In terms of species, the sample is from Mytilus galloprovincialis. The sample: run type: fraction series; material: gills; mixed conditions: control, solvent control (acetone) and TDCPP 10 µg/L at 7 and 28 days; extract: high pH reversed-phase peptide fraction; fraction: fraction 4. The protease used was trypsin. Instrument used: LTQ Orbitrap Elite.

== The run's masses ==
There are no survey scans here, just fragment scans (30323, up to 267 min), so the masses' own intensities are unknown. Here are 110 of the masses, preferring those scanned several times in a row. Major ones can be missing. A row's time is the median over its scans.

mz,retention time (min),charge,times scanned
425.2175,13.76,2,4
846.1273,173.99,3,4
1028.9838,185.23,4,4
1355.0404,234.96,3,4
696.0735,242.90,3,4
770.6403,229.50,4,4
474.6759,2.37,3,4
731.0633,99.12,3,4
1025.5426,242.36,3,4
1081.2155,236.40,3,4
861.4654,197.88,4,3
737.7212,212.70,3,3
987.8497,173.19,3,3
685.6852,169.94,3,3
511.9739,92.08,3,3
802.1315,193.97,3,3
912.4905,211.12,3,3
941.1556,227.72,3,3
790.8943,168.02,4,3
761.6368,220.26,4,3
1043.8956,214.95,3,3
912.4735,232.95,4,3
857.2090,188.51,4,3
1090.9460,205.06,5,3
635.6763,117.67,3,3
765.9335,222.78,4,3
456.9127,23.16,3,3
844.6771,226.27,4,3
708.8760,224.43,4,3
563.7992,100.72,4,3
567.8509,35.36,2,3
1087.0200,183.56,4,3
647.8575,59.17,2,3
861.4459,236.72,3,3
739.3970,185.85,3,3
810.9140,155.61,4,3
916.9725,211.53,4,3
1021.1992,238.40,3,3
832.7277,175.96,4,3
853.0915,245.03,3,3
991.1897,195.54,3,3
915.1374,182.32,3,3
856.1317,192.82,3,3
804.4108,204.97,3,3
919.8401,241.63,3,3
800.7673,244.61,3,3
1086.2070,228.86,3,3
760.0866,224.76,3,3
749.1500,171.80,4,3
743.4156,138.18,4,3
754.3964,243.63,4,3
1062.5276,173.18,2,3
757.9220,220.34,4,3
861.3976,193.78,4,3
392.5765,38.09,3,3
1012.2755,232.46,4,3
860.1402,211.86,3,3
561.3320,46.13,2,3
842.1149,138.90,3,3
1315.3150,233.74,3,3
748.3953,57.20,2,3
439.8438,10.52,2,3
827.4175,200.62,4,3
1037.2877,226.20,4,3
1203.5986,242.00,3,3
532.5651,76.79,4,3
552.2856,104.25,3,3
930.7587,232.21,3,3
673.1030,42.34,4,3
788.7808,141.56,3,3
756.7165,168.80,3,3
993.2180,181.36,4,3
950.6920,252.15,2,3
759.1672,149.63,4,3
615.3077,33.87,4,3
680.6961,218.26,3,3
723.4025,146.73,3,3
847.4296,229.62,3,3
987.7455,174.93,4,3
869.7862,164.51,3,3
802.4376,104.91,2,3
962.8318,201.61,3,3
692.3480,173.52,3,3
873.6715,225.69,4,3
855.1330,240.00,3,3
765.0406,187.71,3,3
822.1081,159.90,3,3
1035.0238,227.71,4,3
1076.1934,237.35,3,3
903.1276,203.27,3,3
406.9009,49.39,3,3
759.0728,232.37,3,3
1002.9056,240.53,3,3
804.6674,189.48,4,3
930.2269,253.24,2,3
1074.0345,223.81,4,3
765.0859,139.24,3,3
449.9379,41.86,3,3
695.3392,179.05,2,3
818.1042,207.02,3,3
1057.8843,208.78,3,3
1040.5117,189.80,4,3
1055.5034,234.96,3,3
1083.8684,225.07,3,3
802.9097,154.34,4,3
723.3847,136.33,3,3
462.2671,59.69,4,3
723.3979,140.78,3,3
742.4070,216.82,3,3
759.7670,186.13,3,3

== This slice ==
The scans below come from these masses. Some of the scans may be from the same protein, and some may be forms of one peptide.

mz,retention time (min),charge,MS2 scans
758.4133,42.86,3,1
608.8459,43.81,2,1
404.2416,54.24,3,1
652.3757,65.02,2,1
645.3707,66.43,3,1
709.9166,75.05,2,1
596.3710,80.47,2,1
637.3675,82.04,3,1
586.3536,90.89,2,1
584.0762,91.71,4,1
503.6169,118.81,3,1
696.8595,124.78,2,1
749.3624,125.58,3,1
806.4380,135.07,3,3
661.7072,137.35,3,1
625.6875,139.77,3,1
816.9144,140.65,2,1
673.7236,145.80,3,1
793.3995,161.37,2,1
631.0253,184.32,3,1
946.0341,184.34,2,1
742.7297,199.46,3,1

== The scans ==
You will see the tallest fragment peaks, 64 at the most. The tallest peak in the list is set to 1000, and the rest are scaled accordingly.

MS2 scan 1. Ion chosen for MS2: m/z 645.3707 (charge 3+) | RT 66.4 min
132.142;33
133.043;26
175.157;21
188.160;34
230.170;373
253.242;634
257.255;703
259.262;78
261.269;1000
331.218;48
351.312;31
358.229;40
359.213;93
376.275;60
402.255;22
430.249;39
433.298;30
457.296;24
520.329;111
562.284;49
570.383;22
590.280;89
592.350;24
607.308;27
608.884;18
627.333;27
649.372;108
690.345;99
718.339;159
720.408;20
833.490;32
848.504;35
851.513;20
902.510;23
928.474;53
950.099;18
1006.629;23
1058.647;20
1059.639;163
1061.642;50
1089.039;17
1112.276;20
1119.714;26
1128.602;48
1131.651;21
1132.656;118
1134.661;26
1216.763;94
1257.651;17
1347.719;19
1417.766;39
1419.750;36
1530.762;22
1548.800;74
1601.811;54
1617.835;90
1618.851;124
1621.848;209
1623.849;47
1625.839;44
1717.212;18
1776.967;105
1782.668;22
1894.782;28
Best candidate: [TMT6plex]-EAC[Carbamidomethyl]QPLK[TMT6plex]ESGK[TMT6plex]
How sure: high, 99%
Also possible: n/a
Assigned peaks: 376.28 -> y1; 433.30 -> y2; 520.33 -> y3; 649.37 -> y4; 1006.63 -> y5; 1119.71 -> y6; 1216.76 -> y7; 608.88 -> y7²⁺; 359.21 -> b1; 430.25 -> b2; 590.28 -> b3; 718.34 -> b4; 928.47 -> b6; 331.22 -> a1; 402.26 -> a2; 562.28 -> a3; 690.35 -> a4; 133.04 -> imm(C(cam)); 230.17 -> intact tag

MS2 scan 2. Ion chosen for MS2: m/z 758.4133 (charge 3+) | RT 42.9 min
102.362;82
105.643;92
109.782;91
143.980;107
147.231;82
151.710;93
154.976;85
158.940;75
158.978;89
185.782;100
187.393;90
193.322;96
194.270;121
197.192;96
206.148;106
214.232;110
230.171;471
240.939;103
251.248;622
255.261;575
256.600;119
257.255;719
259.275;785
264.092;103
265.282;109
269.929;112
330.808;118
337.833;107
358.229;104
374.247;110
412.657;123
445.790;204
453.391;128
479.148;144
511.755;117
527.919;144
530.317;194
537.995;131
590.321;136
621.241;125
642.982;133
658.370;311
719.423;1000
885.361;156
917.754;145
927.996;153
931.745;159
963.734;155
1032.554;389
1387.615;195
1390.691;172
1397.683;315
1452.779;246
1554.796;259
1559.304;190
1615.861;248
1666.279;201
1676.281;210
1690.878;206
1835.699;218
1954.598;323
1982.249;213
Best candidate: [TMT6plex]-QATQPTQTRPTN[Deamidated]SAQGK[TMT6plex]
How sure: very low, 35%
Also possible: n/a
Assigned peaks: 719.42 -> y5; 1032.55 -> y8; 1615.86 -> y13; 358.23 -> b1; 530.32 -> b3; 658.37 -> b4; 1554.80 -> b12; 230.17 -> intact tag

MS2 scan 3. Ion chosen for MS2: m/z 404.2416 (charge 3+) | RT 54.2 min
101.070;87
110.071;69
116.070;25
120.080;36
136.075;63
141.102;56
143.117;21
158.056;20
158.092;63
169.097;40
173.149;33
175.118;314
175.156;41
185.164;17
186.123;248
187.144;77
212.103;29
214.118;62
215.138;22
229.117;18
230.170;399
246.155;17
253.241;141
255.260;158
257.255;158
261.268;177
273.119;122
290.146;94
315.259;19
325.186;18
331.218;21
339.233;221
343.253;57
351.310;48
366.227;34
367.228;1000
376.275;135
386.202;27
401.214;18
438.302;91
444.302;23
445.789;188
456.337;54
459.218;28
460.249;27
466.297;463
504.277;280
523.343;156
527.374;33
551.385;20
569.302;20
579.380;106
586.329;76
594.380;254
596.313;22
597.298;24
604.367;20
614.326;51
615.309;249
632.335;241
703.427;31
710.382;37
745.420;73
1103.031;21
Best candidate: [TMT6plex]-HVLQTIDR
How sure: high, 99%
Also possible: n/a
Assigned peaks: 175.12 -> y1; 290.15 -> y2; 504.28 -> y4; 632.34 -> y5; 745.42 -> y6; 367.23 -> b1; 466.30 -> b2; 579.38 -> b3; 158.09 -> y1-NH3; 273.12 -> y2-NH3; 386.20 -> y3-NH3; 614.33 -> y5-H2O; 615.31 -> y5-NH3; 339.23 -> a1; 438.30 -> a2; 551.39 -> a3; 187.14 -> internal TI-CO; 215.14 -> internal TI; 229.12 -> internal ID; 101.07 -> imm(Q); 110.07 -> imm(H); 230.17 -> intact tag

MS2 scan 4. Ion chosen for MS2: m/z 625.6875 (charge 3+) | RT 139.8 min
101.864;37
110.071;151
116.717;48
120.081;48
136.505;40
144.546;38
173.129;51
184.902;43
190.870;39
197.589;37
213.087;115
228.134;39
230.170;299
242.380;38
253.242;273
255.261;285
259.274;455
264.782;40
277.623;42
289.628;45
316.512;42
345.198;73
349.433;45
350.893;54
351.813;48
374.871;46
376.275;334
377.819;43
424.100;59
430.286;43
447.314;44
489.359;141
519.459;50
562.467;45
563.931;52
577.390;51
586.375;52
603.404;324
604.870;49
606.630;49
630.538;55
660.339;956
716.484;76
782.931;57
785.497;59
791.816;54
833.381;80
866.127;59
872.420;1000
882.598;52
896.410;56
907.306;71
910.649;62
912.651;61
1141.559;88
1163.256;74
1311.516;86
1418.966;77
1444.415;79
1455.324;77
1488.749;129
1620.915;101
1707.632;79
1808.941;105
Best candidate: [TMT6plex]-DISDPDVTSINIK[TMT6plex]
How sure: high, 99%
Also possible: n/a
Assigned peaks: 376.28 -> y1; 489.36 -> y2; 603.40 -> y3; 716.48 -> y4; 345.20 -> b1; 660.34 -> b4; 872.42 -> b6; 586.38 -> y3-NH3; 1141.56 -> b9-H2O; 430.29 -> a2; 213.09 -> internal DP; 228.13 -> internal IN; 230.17 -> intact tag

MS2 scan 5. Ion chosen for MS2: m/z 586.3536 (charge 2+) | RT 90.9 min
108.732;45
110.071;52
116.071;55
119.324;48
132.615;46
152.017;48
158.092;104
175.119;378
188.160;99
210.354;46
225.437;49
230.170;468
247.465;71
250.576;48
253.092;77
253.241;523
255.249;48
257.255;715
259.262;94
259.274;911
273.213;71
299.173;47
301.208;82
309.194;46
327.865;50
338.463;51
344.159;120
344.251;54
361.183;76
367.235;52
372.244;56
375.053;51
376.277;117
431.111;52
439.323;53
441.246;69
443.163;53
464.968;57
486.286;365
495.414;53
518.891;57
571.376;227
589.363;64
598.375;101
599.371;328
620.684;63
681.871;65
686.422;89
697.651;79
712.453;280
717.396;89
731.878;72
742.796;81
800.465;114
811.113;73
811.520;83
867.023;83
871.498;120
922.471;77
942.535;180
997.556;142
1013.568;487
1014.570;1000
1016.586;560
Best candidate: [TMT6plex]-AANILVGER
How sure: high, 99%
Also possible: n/a
Assigned peaks: 175.12 -> y1; 361.18 -> y3; 686.42 -> y6; 800.47 -> y7; 871.50 -> y8; 301.21 -> b1; 372.24 -> b2; 486.29 -> b3; 599.37 -> b4; 712.45 -> b5; 811.52 -> b6; 158.09 -> y1-NH3; 344.16 -> y3-NH3; 273.21 -> a1; 344.25 -> a2; 571.38 -> a4; 299.17 -> internal ANI; 230.17 -> intact tag

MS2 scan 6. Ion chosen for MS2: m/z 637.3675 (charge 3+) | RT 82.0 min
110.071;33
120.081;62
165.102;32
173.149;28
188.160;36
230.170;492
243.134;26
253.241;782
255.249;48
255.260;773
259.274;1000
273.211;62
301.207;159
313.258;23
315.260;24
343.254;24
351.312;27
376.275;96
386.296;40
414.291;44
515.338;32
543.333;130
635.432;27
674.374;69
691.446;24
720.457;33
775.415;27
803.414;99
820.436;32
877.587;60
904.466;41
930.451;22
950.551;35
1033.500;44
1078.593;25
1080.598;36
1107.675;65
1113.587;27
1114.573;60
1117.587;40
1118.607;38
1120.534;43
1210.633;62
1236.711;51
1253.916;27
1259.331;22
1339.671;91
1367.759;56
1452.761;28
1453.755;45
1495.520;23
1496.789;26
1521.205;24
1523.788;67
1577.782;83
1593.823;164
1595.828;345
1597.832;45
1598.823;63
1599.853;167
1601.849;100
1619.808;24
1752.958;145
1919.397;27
Best candidate: [TMT6plex]-AIEMETESGK[TMT6plex]K[TMT6plex]
How sure: high, 99%
Also possible: n/a
Assigned peaks: 376.28 -> y1; 877.59 -> y4; 1107.68 -> y6; 1236.71 -> y7; 1367.76 -> y8; 1496.79 -> y9; 301.21 -> b1; 414.29 -> b2; 543.33 -> b3; 674.37 -> b4; 803.41 -> b5; 904.47 -> b6; 1033.50 -> b7; 1120.53 -> b8; 273.21 -> a1; 386.30 -> a2; 515.34 -> a3; 230.17 -> intact tag

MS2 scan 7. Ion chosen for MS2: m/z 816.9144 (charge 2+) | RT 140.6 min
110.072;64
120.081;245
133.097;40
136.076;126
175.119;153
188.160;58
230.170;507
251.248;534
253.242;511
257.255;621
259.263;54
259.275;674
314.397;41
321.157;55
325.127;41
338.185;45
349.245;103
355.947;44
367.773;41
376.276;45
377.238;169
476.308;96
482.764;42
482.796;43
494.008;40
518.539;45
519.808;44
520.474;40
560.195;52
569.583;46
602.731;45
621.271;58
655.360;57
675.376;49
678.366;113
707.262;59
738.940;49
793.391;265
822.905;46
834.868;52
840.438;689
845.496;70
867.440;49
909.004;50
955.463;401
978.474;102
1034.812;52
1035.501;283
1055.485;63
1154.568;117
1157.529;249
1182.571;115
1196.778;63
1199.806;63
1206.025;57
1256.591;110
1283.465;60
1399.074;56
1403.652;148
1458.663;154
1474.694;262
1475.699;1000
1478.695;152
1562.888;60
Best candidate: [TMT6plex]-FVSDDGQGFIYR
How sure: high, 99%
Also possible: n/a
Assigned peaks: 175.12 -> y1; 338.19 -> y2; 655.36 -> y5; 840.44 -> y7; 955.46 -> y8; 1157.53 -> y10; 1256.59 -> y11; 377.24 -> b1; 476.31 -> b2; 678.37 -> b4; 793.39 -> b5; 978.47 -> b7; 1035.50 -> b8; 1182.57 -> b9; 321.16 -> y2-NH3; 349.25 -> a1; 1154.57 -> a9; 120.08 -> imm(F); 136.08 -> imm(Y); 230.17 -> intact tag

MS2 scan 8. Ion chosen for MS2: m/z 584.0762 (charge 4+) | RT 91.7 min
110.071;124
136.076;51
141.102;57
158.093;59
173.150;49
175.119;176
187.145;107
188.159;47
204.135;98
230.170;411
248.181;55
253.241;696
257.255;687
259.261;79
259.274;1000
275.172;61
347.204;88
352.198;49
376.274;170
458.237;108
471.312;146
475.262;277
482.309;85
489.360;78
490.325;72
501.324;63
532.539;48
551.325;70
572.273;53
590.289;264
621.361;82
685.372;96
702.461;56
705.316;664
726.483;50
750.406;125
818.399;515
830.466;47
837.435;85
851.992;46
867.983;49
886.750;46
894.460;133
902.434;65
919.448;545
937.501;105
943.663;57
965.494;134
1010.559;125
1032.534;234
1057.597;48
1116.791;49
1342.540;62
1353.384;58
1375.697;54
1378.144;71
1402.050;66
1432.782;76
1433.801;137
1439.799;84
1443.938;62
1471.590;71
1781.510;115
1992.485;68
Best candidate: [TMT6plex]-K[TMT6plex]DRTDNILTLDDQATR
How sure: high, 99%
Also possible: n/a
Assigned peaks: 175.12 -> y1; 347.20 -> y3; 475.26 -> y4; 590.29 -> y5; 705.32 -> y6; 818.40 -> y7; 919.45 -> y8; 1032.53 -> y9; 702.46 -> b2; 158.09 -> y1-NH3; 458.24 -> y4-NH3; 572.27 -> y5-H2O; 1057.60 -> b5-NH3; 230.17 -> intact tag

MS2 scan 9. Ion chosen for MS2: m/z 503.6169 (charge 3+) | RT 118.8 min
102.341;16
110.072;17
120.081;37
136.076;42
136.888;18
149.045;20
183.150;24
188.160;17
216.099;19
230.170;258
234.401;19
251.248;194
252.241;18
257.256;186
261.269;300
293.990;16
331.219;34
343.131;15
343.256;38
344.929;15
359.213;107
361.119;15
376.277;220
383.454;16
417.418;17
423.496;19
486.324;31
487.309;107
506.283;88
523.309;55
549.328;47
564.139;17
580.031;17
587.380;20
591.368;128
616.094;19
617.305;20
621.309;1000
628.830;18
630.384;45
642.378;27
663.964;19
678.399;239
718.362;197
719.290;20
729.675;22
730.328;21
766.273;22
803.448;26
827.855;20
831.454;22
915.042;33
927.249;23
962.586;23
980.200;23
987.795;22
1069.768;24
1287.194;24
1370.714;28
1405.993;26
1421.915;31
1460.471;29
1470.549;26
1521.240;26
Best candidate: [TMT6plex]-EFDPLSSQK[TMT6plex]
How sure: high, 99%
Also possible: n/a
Assigned peaks: 376.28 -> y1; 591.37 -> y3; 678.40 -> y4; 359.21 -> b1; 506.28 -> b2; 621.31 -> b3; 718.36 -> b4; 831.45 -> b5; 486.32 -> y2-H2O; 487.31 -> y2-NH3; 331.22 -> a1; 803.45 -> a5; 216.10 -> internal SQ; 120.08 -> imm(F); 230.17 -> intact tag

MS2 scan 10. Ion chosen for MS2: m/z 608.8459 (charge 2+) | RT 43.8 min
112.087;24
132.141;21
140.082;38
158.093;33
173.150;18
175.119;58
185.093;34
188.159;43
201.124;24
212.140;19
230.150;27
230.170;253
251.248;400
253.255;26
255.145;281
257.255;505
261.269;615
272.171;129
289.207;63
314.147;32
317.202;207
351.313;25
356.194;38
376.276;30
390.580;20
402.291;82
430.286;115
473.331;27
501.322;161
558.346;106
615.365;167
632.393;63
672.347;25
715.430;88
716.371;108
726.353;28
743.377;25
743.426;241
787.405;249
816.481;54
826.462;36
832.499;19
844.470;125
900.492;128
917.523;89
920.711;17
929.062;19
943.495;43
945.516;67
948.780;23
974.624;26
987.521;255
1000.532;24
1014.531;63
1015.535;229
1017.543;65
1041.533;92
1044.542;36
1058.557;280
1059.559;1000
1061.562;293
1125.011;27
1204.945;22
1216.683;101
Best candidate: [TMT6plex]-SIAGGQTTPR
How sure: high, 99%
Also possible: n/a
Assigned peaks: 175.12 -> y1; 272.17 -> y2; 716.37 -> y7; 787.41 -> y8; 900.49 -> y9; 317.20 -> b1; 430.29 -> b2; 501.32 -> b3; 558.35 -> b4; 615.37 -> b5; 743.43 -> b6; 844.47 -> b7; 945.52 -> b8; 158.09 -> y1-NH3; 255.15 -> y2-NH3; 356.19 -> y3-NH3; 826.46 -> b7-H2O; 289.21 -> a1; 402.29 -> a2; 473.33 -> a3; 715.43 -> a6; 816.48 -> a7; 917.52 -> a8; 1216.68 -> p; 314.15 -> internal AGGQ; 112.09 -> imm(R-NH3); 230.17 -> intact tag

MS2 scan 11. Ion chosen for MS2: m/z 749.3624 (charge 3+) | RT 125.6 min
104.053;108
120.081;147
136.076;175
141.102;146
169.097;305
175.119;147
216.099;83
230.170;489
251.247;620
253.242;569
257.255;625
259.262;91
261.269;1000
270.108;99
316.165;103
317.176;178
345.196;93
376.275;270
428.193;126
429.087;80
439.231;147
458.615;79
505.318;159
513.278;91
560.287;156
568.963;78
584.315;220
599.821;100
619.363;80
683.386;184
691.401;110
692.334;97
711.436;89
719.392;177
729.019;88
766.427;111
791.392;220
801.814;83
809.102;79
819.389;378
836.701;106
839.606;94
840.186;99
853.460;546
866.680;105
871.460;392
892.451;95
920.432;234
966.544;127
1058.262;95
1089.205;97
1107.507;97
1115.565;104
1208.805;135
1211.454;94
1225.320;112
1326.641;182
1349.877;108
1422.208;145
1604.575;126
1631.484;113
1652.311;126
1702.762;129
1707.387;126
Best candidate: [TMT6plex]-DAGSMGATPDGWSTVAGPPSR
How sure: fairly high, 90%
Also possible: n/a
Assigned peaks: 175.12 -> y1; 513.28 -> y5; 584.32 -> y6; 683.39 -> y7; 871.46 -> y9; 1326.64 -> y13; 345.20 -> b1; 560.29 -> b4; 819.39 -> b7; 920.43 -> b8; 439.23 -> y4-NH3; 766.43 -> y8-H2O; 853.46 -> y9-H2O; 791.39 -> a7; 216.10 -> internal AGS; 270.11 -> internal PDG; 104.05 -> imm(M); 230.17 -> intact tag

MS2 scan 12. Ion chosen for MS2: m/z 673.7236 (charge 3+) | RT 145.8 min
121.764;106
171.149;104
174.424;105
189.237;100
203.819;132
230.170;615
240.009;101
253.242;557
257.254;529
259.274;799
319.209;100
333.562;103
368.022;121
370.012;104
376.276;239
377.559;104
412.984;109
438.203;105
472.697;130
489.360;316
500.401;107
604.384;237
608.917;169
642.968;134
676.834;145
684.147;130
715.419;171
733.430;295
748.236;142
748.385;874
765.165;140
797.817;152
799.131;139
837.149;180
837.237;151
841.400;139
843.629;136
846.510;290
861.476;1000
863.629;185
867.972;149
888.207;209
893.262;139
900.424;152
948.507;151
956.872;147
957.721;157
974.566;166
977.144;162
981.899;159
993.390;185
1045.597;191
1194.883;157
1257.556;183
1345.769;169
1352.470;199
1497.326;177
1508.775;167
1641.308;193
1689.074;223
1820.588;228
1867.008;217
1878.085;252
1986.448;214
Best candidate: K[TMT6plex]C[Carbamidomethyl]TELIAQLEDLK[TMT6plex]
How sure: high, 98%
Also possible: n/a
Assigned peaks: 376.28 -> y1; 489.36 -> y2; 604.38 -> y3; 733.43 -> y4; 846.51 -> y5; 748.39 -> b4; 861.48 -> b5; 974.57 -> b6; 1045.60 -> b7; 715.42 -> y4-H2O; 230.17 -> intact tag

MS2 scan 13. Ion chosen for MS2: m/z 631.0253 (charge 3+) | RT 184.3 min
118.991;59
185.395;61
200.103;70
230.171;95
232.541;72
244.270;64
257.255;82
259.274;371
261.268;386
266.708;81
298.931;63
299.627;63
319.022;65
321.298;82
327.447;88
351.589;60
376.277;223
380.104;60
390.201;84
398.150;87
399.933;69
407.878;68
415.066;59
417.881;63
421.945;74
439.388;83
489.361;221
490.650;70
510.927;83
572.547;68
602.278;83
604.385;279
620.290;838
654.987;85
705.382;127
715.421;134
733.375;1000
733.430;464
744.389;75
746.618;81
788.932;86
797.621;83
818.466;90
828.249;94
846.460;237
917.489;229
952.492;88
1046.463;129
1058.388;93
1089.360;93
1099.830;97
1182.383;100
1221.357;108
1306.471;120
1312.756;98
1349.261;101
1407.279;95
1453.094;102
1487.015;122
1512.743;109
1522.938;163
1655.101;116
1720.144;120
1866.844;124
Relative to scan 12, the neutral mass is about 128.09 Da lighter. Recurring here: scan 12's y1, y2, y3 and y4. Moved by the same mass: that scan's b4 to 620.29 (b3 here), b5 to 733.38 (b4 here), b6 to 846.46 (b5 here), b7 to 917.49 (b6 here).
Best candidate: [TMT6plex]-C[Carbamidomethyl]TELIAQLEDLK[TMT6plex]
How sure: high, 99%
Also possible: n/a
Assigned peaks: 376.28 -> y1; 489.36 -> y2; 604.39 -> y3; 733.43 -> y4; 390.20 -> b1; 620.29 -> b3; 733.38 -> b4; 846.46 -> b5; 917.49 -> b6; 715.42 -> y4-H2O; 602.28 -> b3-H2O; 705.38 -> a4; 818.47 -> a5; 200.10 -> internal AQ; 230.17 -> intact tag

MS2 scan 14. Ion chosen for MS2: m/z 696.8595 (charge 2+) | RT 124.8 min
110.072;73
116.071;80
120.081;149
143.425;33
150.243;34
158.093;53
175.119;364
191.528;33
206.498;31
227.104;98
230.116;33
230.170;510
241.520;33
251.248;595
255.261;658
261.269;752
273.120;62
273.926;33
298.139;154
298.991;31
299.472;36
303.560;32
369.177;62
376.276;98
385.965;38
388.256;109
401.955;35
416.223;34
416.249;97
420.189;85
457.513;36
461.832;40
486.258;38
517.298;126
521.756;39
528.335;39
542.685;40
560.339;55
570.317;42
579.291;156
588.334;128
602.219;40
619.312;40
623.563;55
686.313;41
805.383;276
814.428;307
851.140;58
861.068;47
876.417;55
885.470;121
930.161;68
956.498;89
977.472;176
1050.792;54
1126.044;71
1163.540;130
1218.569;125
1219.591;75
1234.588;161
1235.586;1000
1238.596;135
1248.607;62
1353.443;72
Best candidate: [TMT6plex]-WTAPEAAFDR
How sure: high, 99%
Also possible: n/a
Assigned peaks: 175.12 -> y1; 579.29 -> y5; 805.38 -> y7; 876.42 -> y8; 977.47 -> y9; 416.25 -> b1; 517.30 -> b2; 588.33 -> b3; 814.43 -> b5; 885.47 -> b6; 956.50 -> b7; 158.09 -> y1-NH3; 273.12 -> y2-NH3; 420.19 -> y3-NH3; 570.32 -> b3-H2O; 388.26 -> a1; 560.34 -> a3; 298.14 -> internal APE; 369.18 -> internal APEA; 120.08 -> imm(F); 230.17 -> intact tag

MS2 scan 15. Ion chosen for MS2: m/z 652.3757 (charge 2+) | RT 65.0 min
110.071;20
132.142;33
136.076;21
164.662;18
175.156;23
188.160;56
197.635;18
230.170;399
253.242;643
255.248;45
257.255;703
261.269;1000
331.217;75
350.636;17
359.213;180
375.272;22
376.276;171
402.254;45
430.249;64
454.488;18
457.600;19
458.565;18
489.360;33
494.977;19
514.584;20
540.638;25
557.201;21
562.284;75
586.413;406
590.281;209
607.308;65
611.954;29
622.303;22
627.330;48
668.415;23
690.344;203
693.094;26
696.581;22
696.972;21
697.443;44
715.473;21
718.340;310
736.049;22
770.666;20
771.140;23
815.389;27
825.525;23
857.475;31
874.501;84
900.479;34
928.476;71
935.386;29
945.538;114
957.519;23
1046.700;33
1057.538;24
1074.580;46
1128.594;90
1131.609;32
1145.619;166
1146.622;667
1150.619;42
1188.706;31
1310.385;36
Compared with scan 1, the neutral mass is about 630.35 Da lighter. Shared peaks include scan 1's b1, b2, b3, b4, b6 and y1. Shifted by that mass: that scan's y6 to 489.36 (y2 here), y7 to 586.41 (y3 here).
Best candidate: [TMT6plex]-EAC[Carbamidomethyl]QPLK[TMT6plex]
How sure: high, 99%
Also possible: n/a
Assigned peaks: 376.28 -> y1; 489.36 -> y2; 586.41 -> y3; 874.50 -> y5; 945.54 -> y6; 359.21 -> b1; 430.25 -> b2; 590.28 -> b3; 718.34 -> b4; 815.39 -> b5; 928.48 -> b6; 697.44 -> y4-NH3; 857.48 -> y5-NH3; 331.22 -> a1; 402.25 -> a2; 562.28 -> a3; 690.34 -> a4; 900.48 -> a6; 230.17 -> intact tag

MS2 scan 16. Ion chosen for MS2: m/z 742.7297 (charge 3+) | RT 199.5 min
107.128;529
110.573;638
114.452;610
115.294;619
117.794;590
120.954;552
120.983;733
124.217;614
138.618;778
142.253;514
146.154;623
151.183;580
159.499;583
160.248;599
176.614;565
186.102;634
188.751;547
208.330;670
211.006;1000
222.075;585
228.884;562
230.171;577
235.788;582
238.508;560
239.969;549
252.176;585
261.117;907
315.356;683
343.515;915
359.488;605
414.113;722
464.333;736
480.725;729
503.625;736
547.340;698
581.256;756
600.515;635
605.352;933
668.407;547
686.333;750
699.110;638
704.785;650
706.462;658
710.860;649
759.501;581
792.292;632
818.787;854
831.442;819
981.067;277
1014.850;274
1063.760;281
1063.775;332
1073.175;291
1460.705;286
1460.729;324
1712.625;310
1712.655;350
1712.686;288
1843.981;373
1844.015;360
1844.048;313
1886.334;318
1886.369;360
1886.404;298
Best candidate: none found

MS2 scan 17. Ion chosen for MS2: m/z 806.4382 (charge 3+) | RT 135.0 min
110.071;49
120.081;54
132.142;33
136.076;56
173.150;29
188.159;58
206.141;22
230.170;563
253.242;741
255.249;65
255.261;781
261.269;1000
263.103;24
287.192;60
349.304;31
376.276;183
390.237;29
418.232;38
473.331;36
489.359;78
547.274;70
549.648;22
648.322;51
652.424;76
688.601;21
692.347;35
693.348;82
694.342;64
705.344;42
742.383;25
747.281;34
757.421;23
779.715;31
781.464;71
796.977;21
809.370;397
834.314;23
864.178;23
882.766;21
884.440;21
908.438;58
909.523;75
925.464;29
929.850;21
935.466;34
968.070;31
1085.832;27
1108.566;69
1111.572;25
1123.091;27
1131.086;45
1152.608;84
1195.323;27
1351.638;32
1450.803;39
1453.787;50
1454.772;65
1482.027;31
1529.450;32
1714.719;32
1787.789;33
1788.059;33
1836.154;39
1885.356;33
Best candidate: [TMT6plex]-GMEFDVK[TMT6plex]NEQEYLK[TMT6plex]
How sure: high, 99%
Also possible: n/a
Assigned peaks: 376.28 -> y1; 489.36 -> y2; 652.42 -> y3; 781.46 -> y4; 909.52 -> y5; 1152.61 -> y7; 287.19 -> b1; 418.23 -> b2; 547.27 -> b3; 694.34 -> b4; 809.37 -> b5; 908.44 -> b6; 390.24 -> a2; 120.08 -> imm(F); 136.08 -> imm(Y); 230.17 -> intact tag

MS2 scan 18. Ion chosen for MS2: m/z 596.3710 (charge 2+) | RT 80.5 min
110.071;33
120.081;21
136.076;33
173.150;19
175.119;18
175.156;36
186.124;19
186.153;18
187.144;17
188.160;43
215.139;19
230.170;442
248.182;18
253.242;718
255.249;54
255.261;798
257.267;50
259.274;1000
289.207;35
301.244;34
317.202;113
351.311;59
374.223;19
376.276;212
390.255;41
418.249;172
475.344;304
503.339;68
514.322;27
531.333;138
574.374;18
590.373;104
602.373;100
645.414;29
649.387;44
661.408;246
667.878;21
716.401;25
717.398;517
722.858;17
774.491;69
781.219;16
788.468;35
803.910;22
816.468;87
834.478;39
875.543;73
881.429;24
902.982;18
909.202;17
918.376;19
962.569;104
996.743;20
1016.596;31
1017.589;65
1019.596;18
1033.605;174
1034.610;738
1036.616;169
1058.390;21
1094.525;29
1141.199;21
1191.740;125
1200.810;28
Best candidate: [TMT6plex]-STIADVK[TMT6plex]
How sure: high, 99%
Also possible: n/a
Assigned peaks: 376.28 -> y1; 475.34 -> y2; 590.37 -> y3; 661.41 -> y4; 774.49 -> y5; 875.54 -> y6; 317.20 -> b1; 418.25 -> b2; 531.33 -> b3; 602.37 -> b4; 717.40 -> b5; 816.47 -> b6; 289.21 -> a1; 390.26 -> a2; 503.34 -> a3; 574.37 -> a4; 788.47 -> a6; 1191.74 -> p; 230.17 -> intact tag

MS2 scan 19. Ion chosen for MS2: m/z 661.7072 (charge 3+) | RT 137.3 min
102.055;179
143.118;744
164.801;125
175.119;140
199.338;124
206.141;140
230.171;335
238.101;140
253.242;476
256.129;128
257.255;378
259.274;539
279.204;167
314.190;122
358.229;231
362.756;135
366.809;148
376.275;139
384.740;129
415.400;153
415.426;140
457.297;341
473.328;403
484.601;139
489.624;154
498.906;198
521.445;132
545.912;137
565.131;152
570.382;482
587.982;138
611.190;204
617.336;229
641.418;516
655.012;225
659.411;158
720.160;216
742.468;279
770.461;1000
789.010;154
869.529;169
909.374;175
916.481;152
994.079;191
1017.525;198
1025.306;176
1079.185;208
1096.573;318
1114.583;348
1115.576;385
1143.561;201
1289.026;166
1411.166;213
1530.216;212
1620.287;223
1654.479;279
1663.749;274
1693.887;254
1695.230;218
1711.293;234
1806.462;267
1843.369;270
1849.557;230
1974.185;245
Best candidate: [TMT6plex]-GAVLAEVPTAEVTGQVGR
How sure: high, 99%
Also possible: n/a
Assigned peaks: 175.12 -> y1; 617.34 -> y6; 916.48 -> y9; 1017.53 -> y10; 1114.58 -> y11; 358.23 -> b2; 457.30 -> b3; 570.38 -> b4; 641.42 -> b5; 770.46 -> b6; 869.53 -> b7; 1096.57 -> y11-H2O; 742.47 -> a6; 102.06 -> imm(E); 230.17 -> intact tag

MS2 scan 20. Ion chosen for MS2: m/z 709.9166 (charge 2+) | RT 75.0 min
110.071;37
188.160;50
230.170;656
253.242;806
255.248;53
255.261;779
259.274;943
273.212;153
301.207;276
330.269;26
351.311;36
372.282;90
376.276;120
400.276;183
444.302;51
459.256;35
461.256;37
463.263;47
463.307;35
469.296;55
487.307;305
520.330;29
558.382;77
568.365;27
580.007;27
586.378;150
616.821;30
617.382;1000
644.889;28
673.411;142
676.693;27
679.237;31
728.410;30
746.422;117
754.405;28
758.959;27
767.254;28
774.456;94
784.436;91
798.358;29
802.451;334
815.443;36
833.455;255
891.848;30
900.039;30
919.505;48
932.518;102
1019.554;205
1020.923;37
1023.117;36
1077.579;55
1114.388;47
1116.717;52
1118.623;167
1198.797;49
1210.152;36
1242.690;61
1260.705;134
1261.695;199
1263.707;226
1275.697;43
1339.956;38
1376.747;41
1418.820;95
Best candidate: [TMT6plex]-AVSVSEPGSK[TMT6plex]
How sure: high, 99%
Also possible: n/a
Assigned peaks: 376.28 -> y1; 463.31 -> y2; 520.33 -> y3; 617.38 -> y4; 746.42 -> y5; 833.46 -> y6; 932.52 -> y7; 1019.55 -> y8; 1118.62 -> y9; 301.21 -> b1; 400.28 -> b2; 487.31 -> b3; 586.38 -> b4; 673.41 -> b5; 802.45 -> b6; 728.41 -> y5-H2O; 815.44 -> y6-H2O; 469.30 -> b3-H2O; 568.37 -> b4-H2O; 784.44 -> b6-H2O; 273.21 -> a1; 372.28 -> a2; 558.38 -> a4; 774.46 -> a6; 1418.82 -> p; 230.17 -> intact tag

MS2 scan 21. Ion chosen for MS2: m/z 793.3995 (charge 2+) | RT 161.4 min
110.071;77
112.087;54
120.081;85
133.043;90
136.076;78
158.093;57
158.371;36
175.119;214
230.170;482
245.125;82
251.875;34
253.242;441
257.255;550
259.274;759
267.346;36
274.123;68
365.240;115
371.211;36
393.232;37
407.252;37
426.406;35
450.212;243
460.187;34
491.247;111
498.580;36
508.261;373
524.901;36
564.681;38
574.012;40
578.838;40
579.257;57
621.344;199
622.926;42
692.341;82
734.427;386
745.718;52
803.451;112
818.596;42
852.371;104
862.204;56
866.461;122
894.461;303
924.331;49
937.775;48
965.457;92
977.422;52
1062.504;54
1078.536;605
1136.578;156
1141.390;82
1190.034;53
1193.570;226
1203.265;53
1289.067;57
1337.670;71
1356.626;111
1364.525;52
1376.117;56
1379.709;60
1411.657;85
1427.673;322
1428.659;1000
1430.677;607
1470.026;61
Best candidate: [TMT6plex]-YDLLC[Carbamidomethyl]IEGMSR
How sure: high, 99%
Also possible: n/a
Assigned peaks: 175.12 -> y1; 450.21 -> y4; 579.26 -> y5; 692.34 -> y6; 852.37 -> y7; 965.46 -> y8; 1078.54 -> y9; 1193.57 -> y10; 393.23 -> b1; 508.26 -> b2; 621.34 -> b3; 734.43 -> b4; 894.46 -> b5; 1136.58 -> b7; 158.09 -> y1-NH3; 245.13 -> y2-NH3; 365.24 -> a1; 866.46 -> a5; 460.19 -> internal C[Carbamidomethyl]IEG; 112.09 -> imm(R-NH3); 133.04 -> imm(C(cam)); 136.08 -> imm(Y); 230.17 -> intact tag

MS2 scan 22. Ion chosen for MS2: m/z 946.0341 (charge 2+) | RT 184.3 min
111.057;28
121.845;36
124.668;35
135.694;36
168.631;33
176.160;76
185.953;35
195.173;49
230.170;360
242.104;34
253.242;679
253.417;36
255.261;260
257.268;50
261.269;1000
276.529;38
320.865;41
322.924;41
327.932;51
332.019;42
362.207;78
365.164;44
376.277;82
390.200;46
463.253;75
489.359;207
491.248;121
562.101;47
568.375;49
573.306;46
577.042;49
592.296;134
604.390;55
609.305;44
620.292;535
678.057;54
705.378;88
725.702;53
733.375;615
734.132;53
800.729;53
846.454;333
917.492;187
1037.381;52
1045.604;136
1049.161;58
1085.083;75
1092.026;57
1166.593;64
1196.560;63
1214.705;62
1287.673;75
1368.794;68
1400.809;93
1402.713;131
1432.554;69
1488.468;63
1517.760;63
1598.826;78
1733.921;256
Same neutral mass as scan 13, in a different charge state and at about the same time. Recurring here: that scan's b1, b3, b4, b5, b6, y1, y2 and y3.
Best candidate: [TMT6plex]-C[Carbamidomethyl]TELIAQLEDLK[TMT6plex]
How sure: high, 99%
Also possible: n/a
Assigned peaks: 376.28 -> y1; 489.36 -> y2; 604.39 -> y3; 1045.60 -> y7; 1400.81 -> y10; 390.20 -> b1; 491.25 -> b2; 620.29 -> b3; 733.38 -> b4; 846.45 -> b5; 917.49 -> b6; 1287.67 -> b9; 1402.71 -> b10; 362.21 -> a1; 463.25 -> a2; 592.30 -> a3; 705.38 -> a4; 230.17 -> intact tag

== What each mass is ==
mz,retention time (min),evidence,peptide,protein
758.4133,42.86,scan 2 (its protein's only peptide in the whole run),[TMT6plex]-QATQPTQTRPTN[Deamidated]SAQGK[TMT6plex] (only a guess),"Protein TFG (A0A8B6E2S6), if the peptide is right (rests on one peptide)"
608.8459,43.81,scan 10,[TMT6plex]-SIAGGQTTPR,eIF4G (A0A140D2S1)
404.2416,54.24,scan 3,[TMT6plex]-HVLQTIDR,B box-type domain-containing protein (A0A8B6GPE8)
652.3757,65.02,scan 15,[TMT6plex]-EAC[Carbamidomethyl]QPLK[TMT6plex],eIF4G (A0A140D2S1)
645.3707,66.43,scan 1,[TMT6plex]-EAC[Carbamidomethyl]QPLK[TMT6plex]ESGK[TMT6plex],eIF4G (A0A140D2S1)
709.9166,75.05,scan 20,[TMT6plex]-AVSVSEPGSK[TMT6plex],Uncharacterized protein (A0A8B6EYP9)
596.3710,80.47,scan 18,[TMT6plex]-STIADVK[TMT6plex],very-long-chain enoyl-CoA reductase (A0A8B6GZ97)
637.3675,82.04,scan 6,[TMT6plex]-AIEMETESGK[TMT6plex]K[TMT6plex],Uncharacterized protein (A0A8B6EYP9)
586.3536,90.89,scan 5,[TMT6plex]-AANILVGER,Tyrosine-protein kinase (A0A8B6HGT8)
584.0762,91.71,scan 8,[TMT6plex]-K[TMT6plex]DRTDNILTLDDQATR,B box-type domain-containing protein (A0A8B6GPE8)
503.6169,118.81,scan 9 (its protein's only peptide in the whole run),[TMT6plex]-EFDPLSSQK[TMT6plex],Protein TFG (A0A8B6E2S6) (rests on one peptide)
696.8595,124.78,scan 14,[TMT6plex]-WTAPEAAFDR,Tyrosine-protein kinase (A0A8B6HGT8)
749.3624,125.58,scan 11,[TMT6plex]-DAGSMGATPDGWSTVAGPPSR,eIF4G (A0A140D2S1)
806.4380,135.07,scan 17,[TMT6plex]-GMEFDVK[TMT6plex]NEQEYLK[TMT6plex],B box-type domain-containing protein (A0A8B6GPE8)
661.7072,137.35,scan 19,[TMT6plex]-GAVLAEVPTAEVTGQVGR,Selenoprotein W-related protein (A0A8B6EGA8)
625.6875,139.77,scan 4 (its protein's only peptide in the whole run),[TMT6plex]-DISDPDVTSINIK[TMT6plex],AP-1 complex subunit gamma (A0A8B6BJ79) (rests on one peptide)
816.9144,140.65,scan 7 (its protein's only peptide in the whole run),[TMT6plex]-FVSDDGQGFIYR,Sulfotransferase domain-containing protein (A0A8B6GPR0) (rests on one peptide)
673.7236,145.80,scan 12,K[TMT6plex]C[Carbamidomethyl]TELIAQLEDLK[TMT6plex],Uncharacterized protein (A0A8B6FLN9)
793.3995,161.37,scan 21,[TMT6plex]-YDLLC[Carbamidomethyl]IEGMSR,Phenylalanyl-tRNA synthetase beta chain (A0A8B6HDM8)
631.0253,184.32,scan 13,[TMT6plex]-C[Carbamidomethyl]TELIAQLEDLK[TMT6plex],Uncharacterized protein (A0A8B6FLN9)
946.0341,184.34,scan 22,[TMT6plex]-C[Carbamidomethyl]TELIAQLEDLK[TMT6plex],Uncharacterized protein (A0A8B6FLN9)
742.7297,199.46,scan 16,no label,-

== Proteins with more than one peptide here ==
- Scans 1, 10, 11 and 15: 4 peptides of eIF4G (A0A140D2S1). These scans cover residues 1135-1155, 1269-1278 and 1432-1442 of its 1672 residues.
- Scans 3, 8 and 17: 3 peptides of B box-type domain-containing protein (MGAL_10B085314, A0A8B6GPE8). These scans cover residues 132-139, 142-157 and 234-247 of its 315 residues.
- Scans 5 and 14: 2 peptides of Tyrosine-protein kinase (MGAL_10B062875, A0A8B6HGT8). These scans cover residues 360-368 and 399-408 of its 511 residues.
- Scans 6 and 20: 2 peptides of Uncharacterized protein (MGAL_10B002526, A0A8B6EYP9). These scans cover residues 21-30 and 102-112 of its 156 residues.
- Scans 12, 13 and 22: 2 peptides of Uncharacterized protein (MGAL_10B079030, A0A8B6FLN9). These scans cover residues 36-48 of its 76 residues.